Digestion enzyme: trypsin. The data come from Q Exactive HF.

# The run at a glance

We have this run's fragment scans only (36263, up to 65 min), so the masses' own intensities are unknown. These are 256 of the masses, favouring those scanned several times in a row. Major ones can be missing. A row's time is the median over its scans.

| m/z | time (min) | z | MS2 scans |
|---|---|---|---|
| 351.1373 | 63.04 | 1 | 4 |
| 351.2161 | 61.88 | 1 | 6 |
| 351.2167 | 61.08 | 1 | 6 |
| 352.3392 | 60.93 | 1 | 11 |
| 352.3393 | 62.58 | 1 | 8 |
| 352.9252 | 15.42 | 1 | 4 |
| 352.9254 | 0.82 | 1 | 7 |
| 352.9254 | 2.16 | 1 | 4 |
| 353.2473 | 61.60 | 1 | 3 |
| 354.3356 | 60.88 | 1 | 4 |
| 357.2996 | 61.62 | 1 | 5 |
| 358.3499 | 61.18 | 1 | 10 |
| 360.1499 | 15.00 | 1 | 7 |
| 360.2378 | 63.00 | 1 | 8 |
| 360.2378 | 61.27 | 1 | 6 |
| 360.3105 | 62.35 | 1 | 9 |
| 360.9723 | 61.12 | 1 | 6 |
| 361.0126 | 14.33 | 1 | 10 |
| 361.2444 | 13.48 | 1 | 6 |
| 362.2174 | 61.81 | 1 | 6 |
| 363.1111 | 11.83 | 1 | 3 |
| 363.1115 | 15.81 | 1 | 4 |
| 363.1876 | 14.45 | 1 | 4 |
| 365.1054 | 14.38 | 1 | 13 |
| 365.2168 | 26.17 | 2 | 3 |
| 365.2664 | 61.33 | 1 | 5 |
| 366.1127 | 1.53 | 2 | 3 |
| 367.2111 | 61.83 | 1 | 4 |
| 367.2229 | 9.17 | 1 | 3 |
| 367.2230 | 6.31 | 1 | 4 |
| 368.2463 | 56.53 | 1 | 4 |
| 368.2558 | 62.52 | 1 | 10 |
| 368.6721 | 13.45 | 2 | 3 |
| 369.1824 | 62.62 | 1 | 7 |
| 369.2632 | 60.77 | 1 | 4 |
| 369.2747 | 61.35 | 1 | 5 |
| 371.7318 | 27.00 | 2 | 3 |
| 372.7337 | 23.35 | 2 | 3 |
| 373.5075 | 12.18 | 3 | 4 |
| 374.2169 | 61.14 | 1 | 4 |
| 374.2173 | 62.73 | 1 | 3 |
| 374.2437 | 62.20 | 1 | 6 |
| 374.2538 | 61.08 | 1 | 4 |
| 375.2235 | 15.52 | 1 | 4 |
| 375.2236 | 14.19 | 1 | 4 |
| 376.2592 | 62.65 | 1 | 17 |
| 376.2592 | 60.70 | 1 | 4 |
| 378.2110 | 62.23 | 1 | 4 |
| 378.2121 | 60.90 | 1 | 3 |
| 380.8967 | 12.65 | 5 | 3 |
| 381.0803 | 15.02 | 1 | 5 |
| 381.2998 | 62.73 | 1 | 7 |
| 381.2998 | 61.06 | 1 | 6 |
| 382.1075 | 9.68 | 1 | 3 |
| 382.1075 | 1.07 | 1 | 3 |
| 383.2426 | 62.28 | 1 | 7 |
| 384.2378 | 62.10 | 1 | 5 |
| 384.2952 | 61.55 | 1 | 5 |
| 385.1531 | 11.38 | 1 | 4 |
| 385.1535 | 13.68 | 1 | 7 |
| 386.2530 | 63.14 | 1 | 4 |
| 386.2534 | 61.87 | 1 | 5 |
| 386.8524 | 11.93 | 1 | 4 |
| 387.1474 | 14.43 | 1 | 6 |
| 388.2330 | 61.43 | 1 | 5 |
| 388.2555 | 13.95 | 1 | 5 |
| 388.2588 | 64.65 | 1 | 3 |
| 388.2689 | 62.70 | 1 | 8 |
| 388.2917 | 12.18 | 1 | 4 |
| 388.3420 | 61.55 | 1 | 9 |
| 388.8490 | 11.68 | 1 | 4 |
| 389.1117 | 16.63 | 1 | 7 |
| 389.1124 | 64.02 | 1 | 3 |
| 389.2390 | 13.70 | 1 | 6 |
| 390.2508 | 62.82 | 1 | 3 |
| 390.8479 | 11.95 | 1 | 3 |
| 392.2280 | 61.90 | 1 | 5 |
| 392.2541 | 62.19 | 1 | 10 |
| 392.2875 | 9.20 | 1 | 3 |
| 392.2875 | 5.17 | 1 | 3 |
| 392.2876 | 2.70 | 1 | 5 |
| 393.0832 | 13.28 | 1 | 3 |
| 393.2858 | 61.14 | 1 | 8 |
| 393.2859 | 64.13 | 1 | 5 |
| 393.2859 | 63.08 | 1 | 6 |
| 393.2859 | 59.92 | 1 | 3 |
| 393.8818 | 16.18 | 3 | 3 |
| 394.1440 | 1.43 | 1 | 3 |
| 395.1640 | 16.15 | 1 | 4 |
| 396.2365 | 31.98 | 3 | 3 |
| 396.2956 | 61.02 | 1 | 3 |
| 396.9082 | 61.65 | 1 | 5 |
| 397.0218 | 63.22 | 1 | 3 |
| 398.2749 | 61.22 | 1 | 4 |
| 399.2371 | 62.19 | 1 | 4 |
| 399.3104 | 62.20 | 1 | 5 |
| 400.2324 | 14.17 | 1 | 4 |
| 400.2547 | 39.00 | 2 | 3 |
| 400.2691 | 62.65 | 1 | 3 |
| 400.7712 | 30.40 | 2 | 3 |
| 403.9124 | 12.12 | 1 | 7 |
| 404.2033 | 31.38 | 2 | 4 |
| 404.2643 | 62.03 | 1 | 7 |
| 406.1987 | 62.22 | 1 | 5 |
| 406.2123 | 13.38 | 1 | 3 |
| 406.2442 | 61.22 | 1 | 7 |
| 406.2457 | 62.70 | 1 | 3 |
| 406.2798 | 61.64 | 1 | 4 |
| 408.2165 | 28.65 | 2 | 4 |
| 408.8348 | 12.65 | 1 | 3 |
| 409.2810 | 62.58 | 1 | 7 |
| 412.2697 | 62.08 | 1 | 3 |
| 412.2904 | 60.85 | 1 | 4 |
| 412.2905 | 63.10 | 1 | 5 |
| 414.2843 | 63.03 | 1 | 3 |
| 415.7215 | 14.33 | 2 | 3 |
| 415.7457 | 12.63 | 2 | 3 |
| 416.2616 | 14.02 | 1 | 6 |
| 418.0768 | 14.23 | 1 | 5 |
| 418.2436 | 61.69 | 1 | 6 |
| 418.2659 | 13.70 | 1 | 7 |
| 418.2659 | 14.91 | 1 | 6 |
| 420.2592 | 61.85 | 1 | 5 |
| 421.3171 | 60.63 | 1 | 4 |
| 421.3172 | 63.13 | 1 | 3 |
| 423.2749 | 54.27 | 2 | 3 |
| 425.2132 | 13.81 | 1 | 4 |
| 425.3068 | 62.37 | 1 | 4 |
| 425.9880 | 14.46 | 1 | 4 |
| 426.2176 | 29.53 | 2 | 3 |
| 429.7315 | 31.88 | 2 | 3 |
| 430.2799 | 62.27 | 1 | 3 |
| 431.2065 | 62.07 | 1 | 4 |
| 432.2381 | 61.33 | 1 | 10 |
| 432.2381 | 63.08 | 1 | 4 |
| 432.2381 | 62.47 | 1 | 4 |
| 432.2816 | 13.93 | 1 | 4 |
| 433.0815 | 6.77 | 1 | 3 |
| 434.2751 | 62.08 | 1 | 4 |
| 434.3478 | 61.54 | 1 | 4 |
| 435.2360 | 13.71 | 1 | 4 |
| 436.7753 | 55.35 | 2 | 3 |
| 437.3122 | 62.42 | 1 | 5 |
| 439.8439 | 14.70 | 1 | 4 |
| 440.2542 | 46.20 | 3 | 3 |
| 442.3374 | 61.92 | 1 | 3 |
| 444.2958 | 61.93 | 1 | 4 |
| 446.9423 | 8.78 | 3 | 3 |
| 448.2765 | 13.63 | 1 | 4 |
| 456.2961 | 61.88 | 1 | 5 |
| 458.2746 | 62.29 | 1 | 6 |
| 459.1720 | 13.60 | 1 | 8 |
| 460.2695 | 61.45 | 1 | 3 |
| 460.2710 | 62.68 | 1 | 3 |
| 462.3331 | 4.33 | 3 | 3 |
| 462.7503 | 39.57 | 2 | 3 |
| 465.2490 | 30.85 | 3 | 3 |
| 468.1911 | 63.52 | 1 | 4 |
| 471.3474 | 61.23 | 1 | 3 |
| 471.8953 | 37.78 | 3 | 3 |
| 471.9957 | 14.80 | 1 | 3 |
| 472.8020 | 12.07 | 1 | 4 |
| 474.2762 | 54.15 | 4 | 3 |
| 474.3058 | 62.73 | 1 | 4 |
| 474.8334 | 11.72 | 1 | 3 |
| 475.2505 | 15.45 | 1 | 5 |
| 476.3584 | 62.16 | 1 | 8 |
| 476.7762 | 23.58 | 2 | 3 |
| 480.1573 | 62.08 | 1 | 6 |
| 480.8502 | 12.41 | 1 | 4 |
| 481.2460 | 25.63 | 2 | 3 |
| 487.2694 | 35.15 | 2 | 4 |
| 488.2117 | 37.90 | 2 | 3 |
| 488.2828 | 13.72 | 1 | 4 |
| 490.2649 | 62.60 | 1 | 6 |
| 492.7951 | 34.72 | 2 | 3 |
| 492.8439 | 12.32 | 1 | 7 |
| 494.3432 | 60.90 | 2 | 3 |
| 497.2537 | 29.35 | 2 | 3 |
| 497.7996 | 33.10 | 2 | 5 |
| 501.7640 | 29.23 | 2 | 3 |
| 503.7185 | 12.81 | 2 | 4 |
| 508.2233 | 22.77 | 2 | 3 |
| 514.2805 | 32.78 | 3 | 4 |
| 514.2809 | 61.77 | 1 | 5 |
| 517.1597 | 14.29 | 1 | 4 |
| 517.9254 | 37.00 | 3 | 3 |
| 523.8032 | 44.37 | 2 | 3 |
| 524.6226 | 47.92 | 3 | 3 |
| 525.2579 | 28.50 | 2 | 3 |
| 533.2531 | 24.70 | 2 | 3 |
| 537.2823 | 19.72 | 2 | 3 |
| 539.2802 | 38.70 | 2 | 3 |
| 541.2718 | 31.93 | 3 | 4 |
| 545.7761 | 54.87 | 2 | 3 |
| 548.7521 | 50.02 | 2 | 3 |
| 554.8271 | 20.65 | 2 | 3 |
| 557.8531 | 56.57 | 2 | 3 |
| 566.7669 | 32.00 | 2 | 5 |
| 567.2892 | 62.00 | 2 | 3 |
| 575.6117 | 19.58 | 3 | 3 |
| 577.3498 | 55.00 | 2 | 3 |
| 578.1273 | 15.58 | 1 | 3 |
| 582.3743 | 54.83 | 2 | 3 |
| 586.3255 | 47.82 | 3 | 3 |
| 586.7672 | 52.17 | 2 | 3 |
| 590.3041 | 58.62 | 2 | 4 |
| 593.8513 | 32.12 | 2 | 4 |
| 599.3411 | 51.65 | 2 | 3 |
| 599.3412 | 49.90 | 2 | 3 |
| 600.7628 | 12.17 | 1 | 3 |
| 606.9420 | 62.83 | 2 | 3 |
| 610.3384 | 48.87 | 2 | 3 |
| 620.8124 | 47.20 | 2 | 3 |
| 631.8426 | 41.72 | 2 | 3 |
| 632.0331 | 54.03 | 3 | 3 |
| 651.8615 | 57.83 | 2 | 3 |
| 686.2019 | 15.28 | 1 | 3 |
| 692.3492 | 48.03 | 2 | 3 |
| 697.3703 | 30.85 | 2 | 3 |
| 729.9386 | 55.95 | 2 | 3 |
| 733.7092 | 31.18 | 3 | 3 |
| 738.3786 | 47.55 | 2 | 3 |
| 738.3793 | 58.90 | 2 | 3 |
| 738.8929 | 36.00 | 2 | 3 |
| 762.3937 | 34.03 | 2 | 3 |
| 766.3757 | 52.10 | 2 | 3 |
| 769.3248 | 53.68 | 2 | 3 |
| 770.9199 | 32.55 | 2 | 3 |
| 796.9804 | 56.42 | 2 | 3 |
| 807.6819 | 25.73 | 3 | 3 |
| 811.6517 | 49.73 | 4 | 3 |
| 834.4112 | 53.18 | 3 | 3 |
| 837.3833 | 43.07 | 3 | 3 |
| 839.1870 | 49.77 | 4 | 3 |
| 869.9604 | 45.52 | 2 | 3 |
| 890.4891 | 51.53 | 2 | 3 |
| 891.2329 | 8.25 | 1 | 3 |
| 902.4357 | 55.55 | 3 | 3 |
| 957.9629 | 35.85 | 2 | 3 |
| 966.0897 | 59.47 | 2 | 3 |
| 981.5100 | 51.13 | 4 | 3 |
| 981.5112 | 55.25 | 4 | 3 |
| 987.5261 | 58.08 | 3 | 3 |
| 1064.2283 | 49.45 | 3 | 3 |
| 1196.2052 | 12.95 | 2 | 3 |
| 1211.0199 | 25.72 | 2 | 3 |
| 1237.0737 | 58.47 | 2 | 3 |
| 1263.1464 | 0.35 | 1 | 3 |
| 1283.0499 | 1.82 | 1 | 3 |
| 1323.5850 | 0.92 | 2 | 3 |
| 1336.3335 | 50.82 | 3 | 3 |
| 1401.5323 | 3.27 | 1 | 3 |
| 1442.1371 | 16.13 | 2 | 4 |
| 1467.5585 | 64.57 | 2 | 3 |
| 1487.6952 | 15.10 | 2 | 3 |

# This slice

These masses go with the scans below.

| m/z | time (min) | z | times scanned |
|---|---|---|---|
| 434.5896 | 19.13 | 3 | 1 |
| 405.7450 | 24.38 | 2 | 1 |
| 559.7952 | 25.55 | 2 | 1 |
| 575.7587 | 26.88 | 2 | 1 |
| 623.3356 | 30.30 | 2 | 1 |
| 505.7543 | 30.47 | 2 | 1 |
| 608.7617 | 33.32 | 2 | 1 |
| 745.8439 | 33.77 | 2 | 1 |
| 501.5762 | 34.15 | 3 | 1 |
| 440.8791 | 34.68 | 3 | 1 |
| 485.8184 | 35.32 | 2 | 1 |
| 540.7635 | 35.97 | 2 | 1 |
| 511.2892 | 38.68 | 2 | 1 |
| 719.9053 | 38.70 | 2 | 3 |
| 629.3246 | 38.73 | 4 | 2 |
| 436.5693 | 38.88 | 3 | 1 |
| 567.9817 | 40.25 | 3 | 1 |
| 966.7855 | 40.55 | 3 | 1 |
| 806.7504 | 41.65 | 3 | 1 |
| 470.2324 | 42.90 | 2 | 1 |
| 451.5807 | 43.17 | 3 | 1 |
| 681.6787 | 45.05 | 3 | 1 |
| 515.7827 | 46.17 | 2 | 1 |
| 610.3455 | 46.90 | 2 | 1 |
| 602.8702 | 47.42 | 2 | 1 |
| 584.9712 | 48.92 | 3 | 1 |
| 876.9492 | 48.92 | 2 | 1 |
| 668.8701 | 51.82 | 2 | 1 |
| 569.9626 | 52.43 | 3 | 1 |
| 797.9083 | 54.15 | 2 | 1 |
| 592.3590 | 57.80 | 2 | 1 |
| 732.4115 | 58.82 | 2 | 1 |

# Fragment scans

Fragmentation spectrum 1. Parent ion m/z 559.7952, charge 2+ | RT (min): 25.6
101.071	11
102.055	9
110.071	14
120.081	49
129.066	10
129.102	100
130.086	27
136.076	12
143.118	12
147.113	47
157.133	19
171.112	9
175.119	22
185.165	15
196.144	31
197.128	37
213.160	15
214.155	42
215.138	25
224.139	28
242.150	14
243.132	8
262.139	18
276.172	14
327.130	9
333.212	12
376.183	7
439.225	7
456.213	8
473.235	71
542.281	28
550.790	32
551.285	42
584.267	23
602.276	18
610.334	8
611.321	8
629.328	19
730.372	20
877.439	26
Suggested sequence: QLFKEPNDK
Certainty: 99%
Fragment ions:
- 147.113: y1
- 262.139: y2
- 376.183: y3
- 473.235: y4
- 602.276: y5
- 730.372: y6
- 877.439: y7
- 439.225: y7 2+
- 242.150: b2
- 129.102: y1-H2O
- 130.086: y1-NH3
- 456.213: y4-NH3
- 584.267: y5-H2O
- 224.139: b2-H2O
- 629.328: b5-NH3
- 101.071: a1
- 214.155: a2
- 550.790: precursor-H2O 2+
- 551.285: precursor-NH3 2+
- 276.172: int(FK)
- 327.130: int(PND)
- 102.055: E immonium
- 120.081: F immonium

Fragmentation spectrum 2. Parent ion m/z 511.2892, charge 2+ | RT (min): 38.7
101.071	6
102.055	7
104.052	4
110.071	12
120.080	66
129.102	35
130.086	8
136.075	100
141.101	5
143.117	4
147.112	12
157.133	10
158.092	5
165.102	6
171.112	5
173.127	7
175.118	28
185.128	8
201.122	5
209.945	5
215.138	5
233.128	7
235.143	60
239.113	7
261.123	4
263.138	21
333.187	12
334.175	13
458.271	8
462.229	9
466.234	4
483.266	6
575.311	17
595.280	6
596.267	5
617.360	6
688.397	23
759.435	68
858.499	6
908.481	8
Suggested sequence: LGYAEVLTR
Certainty: 99%
Fragment ions:
- 175.118: y1
- 617.360: y5
- 688.397: y6
- 908.481: y8
- 171.112: b2
- 334.175: b3
- 158.092: y1-NH3
- 143.117: a2
- 102.055: E immonium
- 136.075: Y immonium

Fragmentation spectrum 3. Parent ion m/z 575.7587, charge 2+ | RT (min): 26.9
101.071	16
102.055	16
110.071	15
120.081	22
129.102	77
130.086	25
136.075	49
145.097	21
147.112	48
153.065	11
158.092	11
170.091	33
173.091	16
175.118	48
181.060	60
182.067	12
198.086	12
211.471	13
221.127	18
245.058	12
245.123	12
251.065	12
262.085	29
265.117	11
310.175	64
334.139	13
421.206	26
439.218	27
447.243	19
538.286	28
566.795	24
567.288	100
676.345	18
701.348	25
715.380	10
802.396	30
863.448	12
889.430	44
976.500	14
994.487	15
Suggested sequence: no reliable match

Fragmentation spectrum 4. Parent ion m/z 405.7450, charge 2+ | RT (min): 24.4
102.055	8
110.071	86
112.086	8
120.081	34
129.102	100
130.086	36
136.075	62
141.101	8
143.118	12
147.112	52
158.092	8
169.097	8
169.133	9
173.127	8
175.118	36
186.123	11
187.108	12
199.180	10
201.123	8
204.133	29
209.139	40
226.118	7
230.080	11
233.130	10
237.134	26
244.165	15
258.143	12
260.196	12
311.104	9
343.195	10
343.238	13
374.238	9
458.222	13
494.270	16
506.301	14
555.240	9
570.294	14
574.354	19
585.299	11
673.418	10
Suggested sequence: KLDHLGK
Certainty: 90%
Fragment ions:
- 147.112: y1
- 204.133: y2
- 494.270: b4
- 129.102: y1-H2O
- 130.086: y1-NH3
- 186.123: y2-H2O
- 187.108: y2-NH3
- 110.071: H immonium

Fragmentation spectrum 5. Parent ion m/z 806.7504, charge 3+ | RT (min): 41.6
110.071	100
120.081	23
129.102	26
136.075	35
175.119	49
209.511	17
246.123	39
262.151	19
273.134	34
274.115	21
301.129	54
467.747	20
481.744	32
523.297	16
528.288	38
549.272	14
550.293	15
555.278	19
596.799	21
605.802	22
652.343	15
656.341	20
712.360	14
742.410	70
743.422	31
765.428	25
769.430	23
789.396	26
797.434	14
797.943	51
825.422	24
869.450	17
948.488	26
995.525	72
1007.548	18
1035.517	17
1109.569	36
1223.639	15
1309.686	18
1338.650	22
Suggested sequence: H(+15.99)FGLSPLGHFTVNPEIQPGAQR
Certainty: 70%
Fragment ions:
- 175.119: y1
- 528.288: y5
- 656.341: y6
- 769.430: y7
- 995.525: y9
- 301.129: b2
- 825.422: b8
- 481.744: b9 2+
- 555.278: b10 2+
- 605.802: b11 2+
- 712.360: b13 2+
- 596.799: b11-H2O 2+
- 273.134: a2
- 797.434: a8
- 110.071: H immonium
- 120.081: F immonium

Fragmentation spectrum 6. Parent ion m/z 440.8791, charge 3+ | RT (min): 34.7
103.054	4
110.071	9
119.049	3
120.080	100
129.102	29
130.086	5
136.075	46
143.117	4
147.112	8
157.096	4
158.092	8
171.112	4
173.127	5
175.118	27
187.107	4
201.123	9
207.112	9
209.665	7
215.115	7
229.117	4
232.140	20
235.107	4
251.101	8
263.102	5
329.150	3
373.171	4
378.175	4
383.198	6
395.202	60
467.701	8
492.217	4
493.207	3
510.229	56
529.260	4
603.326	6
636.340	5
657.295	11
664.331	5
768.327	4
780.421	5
Suggested sequence: YKDIGSFDYGR
Certainty: 98%
Fragment ions:
- 175.118: y1
- 232.140: y2
- 395.202: y3
- 510.229: y4
- 657.295: y5
- 329.150: y5 2+
- 664.331: b6
- 158.092: y1-NH3
- 215.115: y2-NH3
- 378.175: y3-NH3
- 492.217: y4-H2O
- 493.207: y4-NH3
- 143.117: int(IG-CO)
- 171.112: int(IG)
- 201.123: int(DI-CO)
- 207.112: int(SF-CO)
- 229.117: int(DI)
- 235.107: int(SF)
- 263.102: int(FD)
- 373.171: int(DIGS)
- 120.080: F immonium
- 136.075: Y immonium

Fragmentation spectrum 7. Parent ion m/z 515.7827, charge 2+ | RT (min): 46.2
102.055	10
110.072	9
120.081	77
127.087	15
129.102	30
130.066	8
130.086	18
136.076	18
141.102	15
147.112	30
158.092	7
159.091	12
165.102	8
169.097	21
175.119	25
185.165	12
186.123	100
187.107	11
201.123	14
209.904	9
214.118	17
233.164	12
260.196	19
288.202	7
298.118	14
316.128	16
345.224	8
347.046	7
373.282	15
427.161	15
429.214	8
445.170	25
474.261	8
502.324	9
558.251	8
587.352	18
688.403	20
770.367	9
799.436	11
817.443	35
Suggested sequence: NVEWEILK
Certainty: 99%
Fragment ions:
- 147.112: y1
- 260.196: y2
- 373.282: y3
- 502.324: y4
- 688.403: y5
- 817.443: y6
- 214.118: b2
- 129.102: y1-H2O
- 130.086: y1-NH3
- 799.436: y6-H2O
- 186.123: a2
- 427.161: int(EWE-H2O)
- 429.214: int(WEI)
- 445.170: int(EWE)
- 102.055: E immonium
- 159.091: W immonium

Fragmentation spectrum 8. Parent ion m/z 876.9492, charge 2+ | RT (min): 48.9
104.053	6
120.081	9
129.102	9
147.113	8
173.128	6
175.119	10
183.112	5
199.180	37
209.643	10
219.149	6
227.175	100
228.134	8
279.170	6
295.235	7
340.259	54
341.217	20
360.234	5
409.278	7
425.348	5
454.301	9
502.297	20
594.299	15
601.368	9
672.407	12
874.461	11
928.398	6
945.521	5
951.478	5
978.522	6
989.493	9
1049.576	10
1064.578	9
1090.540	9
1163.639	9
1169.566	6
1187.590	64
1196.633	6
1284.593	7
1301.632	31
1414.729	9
Suggested sequence: SGMASGVVIESFLDKGR
Certainty: 90%
Fragment ions:
- 175.119: y1
- 360.234: y3
- 951.478: y8
- 1064.578: y9
- 1163.639: y10
- 104.053: M immonium
- 120.081: F immonium
Apparently also in the isolation window: LLLINPTDSDAVGNAIK, 2+, precursor 877.49. Ions: y1 147.113, b2 227.175, b3 340.259, y5 502.297, y6 601.368, y7 672.407, y9 874.461, y10 989.493, y11 1090.540, y12 1187.590, y13 1301.632

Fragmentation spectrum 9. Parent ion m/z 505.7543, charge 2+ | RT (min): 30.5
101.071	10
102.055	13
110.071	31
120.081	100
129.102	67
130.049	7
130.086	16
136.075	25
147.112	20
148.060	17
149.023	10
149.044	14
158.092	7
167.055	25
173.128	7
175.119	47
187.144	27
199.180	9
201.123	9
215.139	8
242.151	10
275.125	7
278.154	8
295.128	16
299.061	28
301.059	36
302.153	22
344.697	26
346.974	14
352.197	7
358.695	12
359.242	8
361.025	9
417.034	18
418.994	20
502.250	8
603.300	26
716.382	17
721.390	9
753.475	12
Suggested sequence: TLHHNLFE
Certainty: 99%
Fragment ions:
- 148.060: y1
- 295.128: y2
- 215.139: b2
- 352.197: b3
- 603.300: b5
- 302.153: b5 2+
- 716.382: b6
- 358.695: b6 2+
- 130.049: y1-H2O
- 187.144: a2
- 502.250: int(LHHN)
- 102.055: E immonium
- 110.071: H immonium
- 120.081: F immonium

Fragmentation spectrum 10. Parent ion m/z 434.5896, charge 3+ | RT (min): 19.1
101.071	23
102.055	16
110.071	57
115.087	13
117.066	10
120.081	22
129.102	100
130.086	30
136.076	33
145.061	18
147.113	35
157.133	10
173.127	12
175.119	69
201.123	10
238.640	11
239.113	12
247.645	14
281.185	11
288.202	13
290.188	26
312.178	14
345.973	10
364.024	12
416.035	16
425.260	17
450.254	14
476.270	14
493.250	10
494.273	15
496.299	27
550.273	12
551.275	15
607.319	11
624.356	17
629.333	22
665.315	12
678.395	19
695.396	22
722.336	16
Suggested sequence: VRHTLAQAIHR
Certainty: 99%
Fragment ions:
- 175.119: y1
- 312.178: y2
- 425.260: y3
- 496.299: y4
- 624.356: y5
- 695.396: y6
- 247.645: b4 2+
- 120.081: b2-NH3 2+
- 476.270: b4-H2O
- 238.640: b4-H2O 2+
- 101.071: Q immonium
- 110.071: H immonium

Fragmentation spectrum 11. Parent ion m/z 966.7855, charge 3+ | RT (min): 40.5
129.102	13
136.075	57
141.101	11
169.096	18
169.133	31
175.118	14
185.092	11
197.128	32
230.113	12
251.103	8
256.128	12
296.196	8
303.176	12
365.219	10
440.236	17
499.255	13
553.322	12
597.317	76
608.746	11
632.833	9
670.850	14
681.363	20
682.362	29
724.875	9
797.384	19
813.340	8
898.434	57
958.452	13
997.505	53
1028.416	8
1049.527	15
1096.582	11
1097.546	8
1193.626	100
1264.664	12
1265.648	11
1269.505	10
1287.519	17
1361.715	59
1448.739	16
Suggested sequence: VGDGDTGPNTGGMGAYSPAPVVTDEIHQR
Certainty: 99%
Fragment ions:
- 175.118: y1
- 303.176: y2
- 440.236: y3
- 553.322: y4
- 682.362: y5
- 797.384: y6
- 898.434: y7
- 997.505: y8
- 499.255: y8 2+
- 1096.582: y9
- 1193.626: y10
- 597.317: y10 2+
- 1264.664: y11
- 632.833: y11 2+
- 1361.715: y12
- 681.363: y12 2+
- 1448.739: y13
- 724.875: y13 2+
- 813.340: b9
- 1028.416: b12
- 1287.519: b15
- 1269.505: b15-H2O
- 129.102: a2
- 141.101: int(PA-CO)
- 169.096: int(PA)
- 169.133: int(PV-CO)
- 185.092: int(SP)
- 197.128: int(PV)
- 251.103: int(YS)
- 256.128: int(TGP)
- 296.196: int(PVV)
- 365.219: int(PAPV)
- 136.075: Y immonium

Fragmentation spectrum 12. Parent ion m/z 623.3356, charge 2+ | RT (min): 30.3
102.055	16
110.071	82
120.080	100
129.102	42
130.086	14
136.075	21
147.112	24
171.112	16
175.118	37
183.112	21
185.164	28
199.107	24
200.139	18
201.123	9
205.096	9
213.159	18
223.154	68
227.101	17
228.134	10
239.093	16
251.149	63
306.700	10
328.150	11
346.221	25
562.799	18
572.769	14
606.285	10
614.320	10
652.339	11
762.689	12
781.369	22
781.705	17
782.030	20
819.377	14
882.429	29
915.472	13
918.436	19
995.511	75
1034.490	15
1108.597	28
Suggested sequence: HLLTETGVGYR
Certainty: 99%
Fragment ions:
- 175.118: y1
- 652.339: y6
- 882.429: y8
- 995.511: y9
- 1108.597: y10
- 251.149: b2
- 346.221: b3-H2O
- 223.154: a2
- 614.320: precursor-H2O 2+
- 102.055: E immonium
- 110.071: H immonium
- 136.075: Y immonium

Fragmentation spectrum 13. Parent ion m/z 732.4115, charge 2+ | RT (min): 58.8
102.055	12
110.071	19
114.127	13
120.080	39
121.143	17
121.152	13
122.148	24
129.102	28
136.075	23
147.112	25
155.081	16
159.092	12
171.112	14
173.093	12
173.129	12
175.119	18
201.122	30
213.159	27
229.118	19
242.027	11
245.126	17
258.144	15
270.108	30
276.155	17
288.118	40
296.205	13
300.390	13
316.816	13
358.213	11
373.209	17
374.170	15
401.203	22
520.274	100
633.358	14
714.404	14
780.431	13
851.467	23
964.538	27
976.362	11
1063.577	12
Suggested sequence: ATDLVLAFLPFEK
Certainty: 99%
Fragment ions:
- 147.112: y1
- 276.155: y2
- 520.274: y4
- 633.358: y5
- 780.431: y6
- 851.467: y7
- 964.538: y8
- 173.093: b2
- 288.118: b3
- 401.203: b4
- 129.102: y1-H2O
- 258.144: y2-H2O
- 155.081: b2-H2O
- 270.108: b3-H2O
- 373.209: a4
- 201.122: int(DL-CO)
- 213.159: int(LV)
- 229.118: int(DL)
- 245.126: int(PF)
- 358.213: int(FLP)
- 374.170: int(PFE)
- 102.055: E immonium
- 120.080: F immonium

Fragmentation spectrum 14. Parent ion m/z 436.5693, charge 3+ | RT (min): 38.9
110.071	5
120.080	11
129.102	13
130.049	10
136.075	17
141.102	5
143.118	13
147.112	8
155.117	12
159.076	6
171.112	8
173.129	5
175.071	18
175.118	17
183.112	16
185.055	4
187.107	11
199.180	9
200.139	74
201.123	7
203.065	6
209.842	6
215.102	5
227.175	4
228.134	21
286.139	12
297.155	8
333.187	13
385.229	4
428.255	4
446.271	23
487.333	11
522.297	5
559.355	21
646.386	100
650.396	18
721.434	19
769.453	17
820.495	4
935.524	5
Suggested sequence: DSGLDVAYALRK
Certainty: 99%
Fragment ions:
- 147.112: y1
- 487.333: y4
- 650.396: y5
- 721.434: y6
- 820.495: y7
- 935.524: y8
- 203.065: b2
- 129.102: y1-H2O
- 200.139: y3-NH3 2+
- 185.055: b2-H2O
- 175.071: a2
- 286.139: int(GLD)
- 136.075: Y immonium
Apparently also in the isolation window: NLSLLSAR, 2+, precursor 437.26. Ions: y1 175.118, b2 228.134, y3 333.187, y4 446.271, y5 559.355, y6 646.386

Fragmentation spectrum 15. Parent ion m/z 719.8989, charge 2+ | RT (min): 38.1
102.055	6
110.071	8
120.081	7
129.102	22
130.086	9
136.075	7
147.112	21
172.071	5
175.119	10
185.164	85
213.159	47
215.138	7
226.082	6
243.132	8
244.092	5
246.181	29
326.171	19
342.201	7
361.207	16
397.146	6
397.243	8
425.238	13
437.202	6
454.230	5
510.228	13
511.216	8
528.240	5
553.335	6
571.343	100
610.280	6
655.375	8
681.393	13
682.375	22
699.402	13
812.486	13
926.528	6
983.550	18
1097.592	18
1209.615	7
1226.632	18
Suggested sequence: no confident match

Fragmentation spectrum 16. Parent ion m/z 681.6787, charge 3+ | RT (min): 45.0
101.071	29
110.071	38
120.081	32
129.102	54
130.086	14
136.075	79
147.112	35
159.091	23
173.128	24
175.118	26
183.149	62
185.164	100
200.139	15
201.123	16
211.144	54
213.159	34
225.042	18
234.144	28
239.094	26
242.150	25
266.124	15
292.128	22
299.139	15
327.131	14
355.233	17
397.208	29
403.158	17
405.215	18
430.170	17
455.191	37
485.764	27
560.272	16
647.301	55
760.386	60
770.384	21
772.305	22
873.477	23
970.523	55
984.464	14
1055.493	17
Suggested sequence: LVEYHQMTAPLISYYSK
Certainty: 99%
Fragment ions:
- 147.112: y1
- 234.144: y2
- 397.208: y3
- 560.272: y4
- 647.301: y5
- 760.386: y6
- 873.477: y7
- 970.523: y8
- 485.764: y8 2+
- 213.159: b2
- 770.384: b6
- 129.102: y1-H2O
- 130.086: y1-NH3
- 984.464: b8-H2O
- 1055.493: b9-H2O
- 185.164: a2
- 173.128: int(IS-CO)
- 183.149: int(PL-CO)
- 201.123: int(IS)
- 211.144: int(PL)
- 266.124: int(HQ)
- 299.139: int(YY-CO)
- 327.131: int(YY)
- 430.170: int(EYH)
- 101.071: Q immonium
- 110.071: H immonium
- 136.075: Y immonium

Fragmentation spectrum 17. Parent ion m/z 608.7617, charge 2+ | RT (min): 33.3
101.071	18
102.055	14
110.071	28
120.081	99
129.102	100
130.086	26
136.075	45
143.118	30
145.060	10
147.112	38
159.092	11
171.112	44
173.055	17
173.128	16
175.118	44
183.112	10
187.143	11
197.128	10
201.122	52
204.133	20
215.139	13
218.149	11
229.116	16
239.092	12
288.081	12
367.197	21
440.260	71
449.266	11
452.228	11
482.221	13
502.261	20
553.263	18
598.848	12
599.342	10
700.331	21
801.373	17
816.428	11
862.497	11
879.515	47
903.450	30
Suggested sequence: DGDQTFADYGK
Certainty: 99%
Fragment ions:
- 147.112: y1
- 204.133: y2
- 367.197: y3
- 482.221: y4
- 553.263: y5
- 700.331: y6
- 801.373: y7
- 173.055: b2
- 288.081: b3
- 129.102: y1-H2O
- 130.086: y1-NH3
- 145.060: a2
- 101.071: Q immonium
- 120.081: F immonium
- 136.075: Y immonium

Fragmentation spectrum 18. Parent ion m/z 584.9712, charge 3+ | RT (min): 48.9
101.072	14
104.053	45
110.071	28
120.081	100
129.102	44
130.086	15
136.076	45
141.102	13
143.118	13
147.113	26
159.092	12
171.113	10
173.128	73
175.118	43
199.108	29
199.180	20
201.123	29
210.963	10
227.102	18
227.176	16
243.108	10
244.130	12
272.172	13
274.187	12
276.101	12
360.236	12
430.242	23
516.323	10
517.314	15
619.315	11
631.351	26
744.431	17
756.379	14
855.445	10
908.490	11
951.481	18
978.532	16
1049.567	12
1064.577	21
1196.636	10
The same neutral mass as scan 8, at another charge and at about the same time. Recurring here: that scan's y1, y3, y8 and y9.
Suggested sequence: SGMASGVVIESFLDKGR
Certainty: 90%
Fragment ions:
- 175.118: y1
- 360.236: y3
- 951.481: y8
- 1064.577: y9
- 276.101: b3
- 244.130: int(SGV)
- 104.053: M immonium
- 120.081: F immonium

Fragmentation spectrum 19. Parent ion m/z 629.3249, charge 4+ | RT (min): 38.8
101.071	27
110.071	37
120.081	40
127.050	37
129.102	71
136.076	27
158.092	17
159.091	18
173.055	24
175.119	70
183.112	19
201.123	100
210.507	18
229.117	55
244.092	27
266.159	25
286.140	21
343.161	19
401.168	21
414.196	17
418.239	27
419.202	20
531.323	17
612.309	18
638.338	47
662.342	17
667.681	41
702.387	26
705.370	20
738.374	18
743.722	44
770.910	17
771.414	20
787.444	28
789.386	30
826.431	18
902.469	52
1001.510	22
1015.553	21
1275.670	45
Suggested sequence: GDIDLNAFQHKPYLDQQIKDR
Certainty: 99%
Fragment ions:
- 175.119: y1
- 418.239: y3
- 531.323: y4
- 787.444: y6
- 902.469: y7
- 1015.553: y8
- 1275.670: y10
- 638.338: y10 2+
- 702.387: y11 2+
- 770.910: y12 2+
- 667.681: y16 3+
- 705.370: y17 3+
- 743.722: y18 3+
- 173.055: b2
- 286.140: b3
- 401.168: b4
- 158.092: y1-NH3
- 826.431: y13-NH3 2+
- 201.123: int(DI-CO)
- 229.117: int(DI)
- 244.092: int(DQ)
- 266.159: int(HK)
- 343.161: int(DLN)
- 414.196: int(DLNA)
- 101.071: Q immonium
- 110.071: H immonium
- 120.081: F immonium
- 136.076: Y immonium
- 771.414: y12 2+ isotope

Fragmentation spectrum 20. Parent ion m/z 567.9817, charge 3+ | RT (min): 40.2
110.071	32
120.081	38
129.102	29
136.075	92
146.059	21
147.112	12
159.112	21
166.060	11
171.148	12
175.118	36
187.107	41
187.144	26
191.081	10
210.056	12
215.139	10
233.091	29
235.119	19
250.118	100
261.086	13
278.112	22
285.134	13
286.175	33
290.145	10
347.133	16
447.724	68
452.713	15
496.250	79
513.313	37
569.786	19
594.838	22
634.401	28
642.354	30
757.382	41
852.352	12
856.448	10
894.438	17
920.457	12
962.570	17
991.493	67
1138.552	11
Suggested sequence: QAVTNPQ(+0.98)NTLFAIKR
Certainty: 35%
Next best: QAVTNPQN(+0.98)TLFAIKR, probability 20%
The peaks do not settle the modification site.
Fragment ions for the leading candidate:
- 175.118: y1
- 634.401: y5
- 962.570: y8
- 594.838: y10 2+
- 496.250: b5-H2O
- 120.081: F immonium

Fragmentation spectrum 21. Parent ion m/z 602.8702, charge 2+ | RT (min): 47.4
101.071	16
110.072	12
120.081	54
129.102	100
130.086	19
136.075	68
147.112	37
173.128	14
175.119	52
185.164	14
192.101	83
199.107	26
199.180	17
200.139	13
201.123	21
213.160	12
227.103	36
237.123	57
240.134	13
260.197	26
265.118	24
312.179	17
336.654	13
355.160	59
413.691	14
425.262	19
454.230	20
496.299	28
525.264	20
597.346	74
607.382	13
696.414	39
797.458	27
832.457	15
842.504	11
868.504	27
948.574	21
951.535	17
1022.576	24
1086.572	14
Suggested sequence: KQDIIFSILK
Certainty: 99%
Fragment ions:
- 147.112: y1
- 260.197: y2
- 607.382: y5
- 948.574: y8
- 832.457: b7
- 129.102: y1-H2O
- 130.086: y1-NH3
- 240.134: b2-NH3
- 355.160: b3-NH3
- 101.071: Q immonium
- 120.081: F immonium
Apparently also in the isolation window: YTPEQVAM(+15.99)ATVTALHR, 3+, precursor 601.97. Ions: y1 175.119, b2 265.118, y2 312.179, y3 425.262, y4 496.299, y5 597.346, y6 696.414, y7 797.458, y8 868.504, y10 1086.572

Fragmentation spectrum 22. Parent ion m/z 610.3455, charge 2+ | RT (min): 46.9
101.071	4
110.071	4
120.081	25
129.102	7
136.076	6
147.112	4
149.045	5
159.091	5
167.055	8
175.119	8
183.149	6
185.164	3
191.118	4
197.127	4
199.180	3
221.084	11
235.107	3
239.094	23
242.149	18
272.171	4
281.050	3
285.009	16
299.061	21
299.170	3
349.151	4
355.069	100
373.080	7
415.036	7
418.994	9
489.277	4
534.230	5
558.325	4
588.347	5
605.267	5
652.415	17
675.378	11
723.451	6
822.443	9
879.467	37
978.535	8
Suggested sequence: AGLVGFSVSNLR
Certainty: 99%
Fragment ions:
- 175.119: y1
- 489.277: y4
- 588.347: y5
- 675.378: y6
- 822.443: y7
- 879.467: y8
- 978.535: y9
- 242.149: b3
- 101.071: a2
- 120.081: F immonium

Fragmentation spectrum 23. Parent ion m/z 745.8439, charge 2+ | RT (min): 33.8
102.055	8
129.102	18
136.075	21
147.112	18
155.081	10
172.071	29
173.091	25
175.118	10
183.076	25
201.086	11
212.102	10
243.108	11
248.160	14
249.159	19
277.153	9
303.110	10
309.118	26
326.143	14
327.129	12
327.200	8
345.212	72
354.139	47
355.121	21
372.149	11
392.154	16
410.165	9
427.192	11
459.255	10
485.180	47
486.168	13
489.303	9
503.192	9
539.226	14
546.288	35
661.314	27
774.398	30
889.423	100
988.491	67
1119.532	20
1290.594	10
Suggested sequence: EAGNMVDLDSNPTK
Certainty: 99%
Fragment ions:
- 147.112: y1
- 248.160: y2
- 345.212: y3
- 459.255: y4
- 546.288: y5
- 661.314: y6
- 774.398: y7
- 889.423: y8
- 988.491: y9
- 1119.532: y10
- 1290.594: y12
- 201.086: b2
- 372.149: b4
- 503.192: b5
- 129.102: y1-H2O
- 327.200: y3-H2O
- 183.076: b2-H2O
- 354.139: b4-H2O
- 355.121: b4-NH3
- 485.180: b5-H2O
- 486.168: b5-NH3
- 102.055: a1
- 173.091: a2
- 172.071: int(GN)
- 212.102: int(NP)
- 243.108: int(AGN)
- 303.110: int(GNM)

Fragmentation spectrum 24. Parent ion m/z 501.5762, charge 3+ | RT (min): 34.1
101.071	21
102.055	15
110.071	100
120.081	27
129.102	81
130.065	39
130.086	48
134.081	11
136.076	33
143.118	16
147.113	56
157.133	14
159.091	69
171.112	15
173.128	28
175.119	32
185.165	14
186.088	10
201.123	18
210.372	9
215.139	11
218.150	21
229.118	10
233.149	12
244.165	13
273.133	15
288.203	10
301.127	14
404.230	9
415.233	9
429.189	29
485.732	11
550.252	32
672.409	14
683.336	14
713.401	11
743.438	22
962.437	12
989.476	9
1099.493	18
Suggested sequence: HYGRPMDIEWAK
Certainty: 99%
Fragment ions:
- 147.113: y1
- 218.150: y2
- 404.230: y3
- 989.476: y8
- 683.336: y11 2+
- 301.127: b2
- 429.189: b7 2+
- 485.732: b8 2+
- 1099.493: b9
- 550.252: b9 2+
- 129.102: y1-H2O
- 130.086: y1-NH3
- 201.123: y2-NH3
- 273.133: a2
- 229.118: int(DI)
- 102.055: E immonium
- 110.071: H immonium
- 136.076: Y immonium
- 159.091: W immonium

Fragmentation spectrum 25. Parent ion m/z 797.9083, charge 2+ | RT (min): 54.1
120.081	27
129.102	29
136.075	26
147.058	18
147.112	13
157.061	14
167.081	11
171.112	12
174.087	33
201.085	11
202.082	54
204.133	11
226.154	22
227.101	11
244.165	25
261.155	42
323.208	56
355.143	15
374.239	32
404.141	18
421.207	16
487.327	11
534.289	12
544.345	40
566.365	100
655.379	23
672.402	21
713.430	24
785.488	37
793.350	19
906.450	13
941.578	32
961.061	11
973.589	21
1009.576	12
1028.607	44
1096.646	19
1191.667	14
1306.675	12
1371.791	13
Suggested sequence: NSSDYSGVIQGLLGGK
Certainty: 99%
Fragment ions:
- 147.112: y1
- 204.133: y2
- 261.155: y3
- 374.239: y4
- 487.327: y5
- 544.345: y6
- 672.402: y7
- 785.488: y8
- 941.578: y10
- 1028.607: y11
- 1191.667: y12
- 202.082: b2
- 404.141: b4
- 129.102: y1-H2O
- 655.379: y7-NH3
- 174.087: a2
- 171.112: int(GL)
- 136.075: Y immonium

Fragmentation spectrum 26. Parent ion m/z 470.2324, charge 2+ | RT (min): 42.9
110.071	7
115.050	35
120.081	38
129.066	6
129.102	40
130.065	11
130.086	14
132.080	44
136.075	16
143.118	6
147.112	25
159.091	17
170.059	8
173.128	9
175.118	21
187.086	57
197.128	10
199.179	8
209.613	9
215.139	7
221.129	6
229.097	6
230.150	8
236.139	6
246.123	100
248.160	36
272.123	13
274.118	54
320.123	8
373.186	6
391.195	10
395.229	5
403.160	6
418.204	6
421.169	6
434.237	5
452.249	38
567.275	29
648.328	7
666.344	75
Suggested sequence: SWVDGFTK
Certainty: 99%
Fragment ions:
- 147.112: y1
- 248.160: y2
- 395.229: y3
- 452.249: y4
- 567.275: y5
- 666.344: y6
- 274.118: b2
- 373.186: b3
- 129.102: y1-H2O
- 130.086: y1-NH3
- 230.150: y2-H2O
- 434.237: y4-H2O
- 648.328: y6-H2O
- 418.204: y7-NH3 2+
- 246.123: a2
- 272.123: int(VDG)
- 320.123: int(DGF)
- 421.169: int(DGFT)
- 120.081: F immonium
- 159.091: W immonium

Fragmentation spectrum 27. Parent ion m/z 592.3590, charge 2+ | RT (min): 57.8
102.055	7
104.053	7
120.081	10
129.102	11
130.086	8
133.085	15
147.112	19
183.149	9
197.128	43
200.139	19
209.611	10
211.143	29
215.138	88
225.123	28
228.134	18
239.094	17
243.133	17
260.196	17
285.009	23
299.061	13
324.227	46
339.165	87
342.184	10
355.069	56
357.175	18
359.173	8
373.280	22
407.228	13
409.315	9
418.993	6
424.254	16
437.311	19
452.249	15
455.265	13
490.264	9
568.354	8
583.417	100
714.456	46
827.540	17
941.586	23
Suggested sequence: ELNLMPLLIK
Certainty: 99%
Fragment ions:
- 147.112: y1
- 260.196: y2
- 373.280: y3
- 583.417: y5
- 714.456: y6
- 827.540: y7
- 941.586: y8
- 243.133: b2
- 357.175: b3
- 129.102: y1-H2O
- 130.086: y1-NH3
- 225.123: b2-H2O
- 339.165: b3-H2O
- 452.249: b4-H2O
- 102.055: a1
- 215.138: a2
- 183.149: int(PL-CO)
- 200.139: int(LN-CO)
- 211.143: int(PL)
- 228.134: int(LN)
- 324.227: int(PLL)
- 342.184: int(LMP)
- 359.173: int(NLM)
- 437.311: int(PLLI)
- 455.265: int(LMPL)
- 104.053: M immonium

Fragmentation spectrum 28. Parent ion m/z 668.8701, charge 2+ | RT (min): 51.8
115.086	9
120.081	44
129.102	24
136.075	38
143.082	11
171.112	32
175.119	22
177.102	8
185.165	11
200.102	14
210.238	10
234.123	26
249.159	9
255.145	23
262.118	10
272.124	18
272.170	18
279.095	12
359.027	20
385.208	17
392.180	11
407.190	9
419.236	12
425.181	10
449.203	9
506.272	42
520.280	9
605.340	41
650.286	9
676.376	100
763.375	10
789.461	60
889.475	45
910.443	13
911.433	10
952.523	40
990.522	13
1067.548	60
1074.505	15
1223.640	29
Suggested sequence: IGVDYLAVSFPR
Certainty: 90%
Fragment ions:
- 175.119: y1
- 272.170: y2
- 419.236: y3
- 506.272: y4
- 605.340: y5
- 676.376: y6
- 789.461: y7
- 952.523: y8
- 1067.548: y9
- 1223.640: y11
- 171.112: b2
- 385.208: b4
- 255.145: y2-NH3
- 272.124: int(GVD)
- 279.095: int(DY)
- 392.180: int(DYL)
- 120.081: F immonium
- 136.075: Y immonium

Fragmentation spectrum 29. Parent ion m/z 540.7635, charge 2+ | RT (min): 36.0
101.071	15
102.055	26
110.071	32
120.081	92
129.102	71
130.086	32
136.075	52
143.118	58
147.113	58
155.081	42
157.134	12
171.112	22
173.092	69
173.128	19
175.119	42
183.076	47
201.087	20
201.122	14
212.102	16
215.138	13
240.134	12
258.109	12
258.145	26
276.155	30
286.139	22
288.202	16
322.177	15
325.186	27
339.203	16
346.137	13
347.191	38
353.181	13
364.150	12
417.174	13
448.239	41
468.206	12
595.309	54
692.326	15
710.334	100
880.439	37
Suggested sequence: EAGLDFTAEK
Certainty: 99%
Fragment ions:
- 147.113: y1
- 276.155: y2
- 347.191: y3
- 448.239: y4
- 595.309: y5
- 710.334: y6
- 880.439: y8
- 201.087: b2
- 258.109: b3
- 129.102: y1-H2O
- 130.086: y1-NH3
- 258.145: y2-H2O
- 692.326: y6-H2O
- 183.076: b2-H2O
- 353.181: b4-H2O
- 468.206: b5-H2O
- 102.055: a1
- 173.092: a2
- 143.118: int(GL-CO)
- 171.112: int(GL)
- 286.139: int(GLD)
- 346.137: int(DFT-H2O)
- 364.150: int(DFT)
- 120.081: F immonium

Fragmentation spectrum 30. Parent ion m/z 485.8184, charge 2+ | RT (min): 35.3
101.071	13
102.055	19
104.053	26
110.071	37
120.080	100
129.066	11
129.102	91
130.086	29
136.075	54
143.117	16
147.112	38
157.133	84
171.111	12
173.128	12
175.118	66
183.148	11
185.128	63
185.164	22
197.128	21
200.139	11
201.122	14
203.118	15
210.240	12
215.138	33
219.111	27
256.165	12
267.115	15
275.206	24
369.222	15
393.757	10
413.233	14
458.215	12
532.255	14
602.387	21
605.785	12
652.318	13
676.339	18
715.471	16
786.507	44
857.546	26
Suggested sequence: LAALDLVKK
Certainty: 99%
Fragment ions:
- 147.112: y1
- 275.206: y2
- 602.387: y5
- 715.471: y6
- 786.507: y7
- 393.757: y7 2+
- 857.546: y8
- 185.128: b2
- 256.165: b3
- 129.102: y1-H2O
- 130.086: y1-NH3
- 157.133: a2

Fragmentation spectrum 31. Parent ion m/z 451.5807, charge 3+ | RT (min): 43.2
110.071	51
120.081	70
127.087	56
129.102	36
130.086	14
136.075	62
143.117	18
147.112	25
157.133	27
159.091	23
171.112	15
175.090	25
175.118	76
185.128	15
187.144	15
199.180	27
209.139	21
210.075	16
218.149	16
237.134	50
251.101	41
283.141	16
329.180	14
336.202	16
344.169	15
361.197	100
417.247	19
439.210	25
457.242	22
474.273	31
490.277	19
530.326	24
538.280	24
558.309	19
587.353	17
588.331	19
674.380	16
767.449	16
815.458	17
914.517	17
Suggested sequence: AMVHVLNNIWR
Certainty: 99%
Fragment ions:
- 175.118: y1
- 361.197: y2
- 914.517: y7
- 439.210: b4
- 538.280: b5
- 344.169: y2-NH3
- 175.090: a2
- 336.202: int(VHV)
- 110.071: H immonium
- 159.091: W immonium

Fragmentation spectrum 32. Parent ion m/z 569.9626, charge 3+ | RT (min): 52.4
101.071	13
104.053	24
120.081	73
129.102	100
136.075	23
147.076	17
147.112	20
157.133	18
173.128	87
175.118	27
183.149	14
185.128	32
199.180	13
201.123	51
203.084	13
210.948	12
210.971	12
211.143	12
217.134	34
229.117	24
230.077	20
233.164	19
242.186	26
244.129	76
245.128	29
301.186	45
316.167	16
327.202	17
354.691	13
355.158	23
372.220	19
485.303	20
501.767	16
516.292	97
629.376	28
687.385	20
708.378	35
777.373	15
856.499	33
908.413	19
Suggested sequence: VESAKDFMIAMLKPQ
Certainty: 99%
Fragment ions:
- 147.076: y1
- 244.129: y2
- 372.220: y3
- 485.303: y4
- 687.385: y6
- 229.117: b2
- 777.373: b7
- 908.413: b8
- 201.123: a2
- 316.167: int(MIA)
- 101.071: Q immonium
- 104.053: M immonium
- 120.081: F immonium

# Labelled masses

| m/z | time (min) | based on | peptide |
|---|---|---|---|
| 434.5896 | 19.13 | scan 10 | VRHTLAQAIHR |
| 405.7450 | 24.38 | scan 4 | KLDHLGK |
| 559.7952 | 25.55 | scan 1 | QLFKEPNDK |
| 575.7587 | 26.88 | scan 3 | unknown |
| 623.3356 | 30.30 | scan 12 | HLLTETGVGYR |
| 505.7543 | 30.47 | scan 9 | TLHHNLFE |
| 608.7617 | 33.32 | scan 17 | DGDQTFADYGK |
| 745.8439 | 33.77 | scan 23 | EAGNMVDLDSNPTK |
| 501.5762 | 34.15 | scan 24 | HYGRPMDIEWAK |
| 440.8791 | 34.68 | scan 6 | YKDIGSFDYGR |
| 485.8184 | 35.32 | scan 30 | LAALDLVKK |
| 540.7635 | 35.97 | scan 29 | EAGLDFTAEK |
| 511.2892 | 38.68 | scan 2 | LGYAEVLTR |
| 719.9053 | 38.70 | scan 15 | unknown |
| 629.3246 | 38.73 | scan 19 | GDIDLNAFQHKPYLDQQIKDR |
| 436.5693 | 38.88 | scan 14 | DSGLDVAYALRK |
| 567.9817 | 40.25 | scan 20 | QAVTNPQ(+0.98)NTLFAIKR (only a guess) |
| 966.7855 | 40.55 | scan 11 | VGDGDTGPNTGGMGAYSPAPVVTDEIHQR |
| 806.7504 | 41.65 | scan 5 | H(+15.99)FGLSPLGHFTVNPEIQPGAQR (uncertain) |
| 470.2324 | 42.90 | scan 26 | SWVDGFTK |
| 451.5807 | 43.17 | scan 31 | AMVHVLNNIWR |
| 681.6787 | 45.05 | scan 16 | LVEYHQMTAPLISYYSK |
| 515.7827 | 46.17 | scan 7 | NVEWEILK |
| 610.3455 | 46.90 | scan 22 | AGLVGFSVSNLR |
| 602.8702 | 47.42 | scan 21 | KQDIIFSILK |
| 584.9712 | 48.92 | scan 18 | SGMASGVVIESFLDKGR |
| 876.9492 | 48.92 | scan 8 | SGMASGVVIESFLDKGR |
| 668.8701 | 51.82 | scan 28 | IGVDYLAVSFPR |
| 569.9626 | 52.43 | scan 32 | VESAKDFMIAMLKPQ |
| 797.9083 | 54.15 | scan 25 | NSSDYSGVIQGLLGGK |
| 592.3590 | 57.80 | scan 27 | ELNLMPLLIK |
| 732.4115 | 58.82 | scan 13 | ATDLVLAFLPFEK |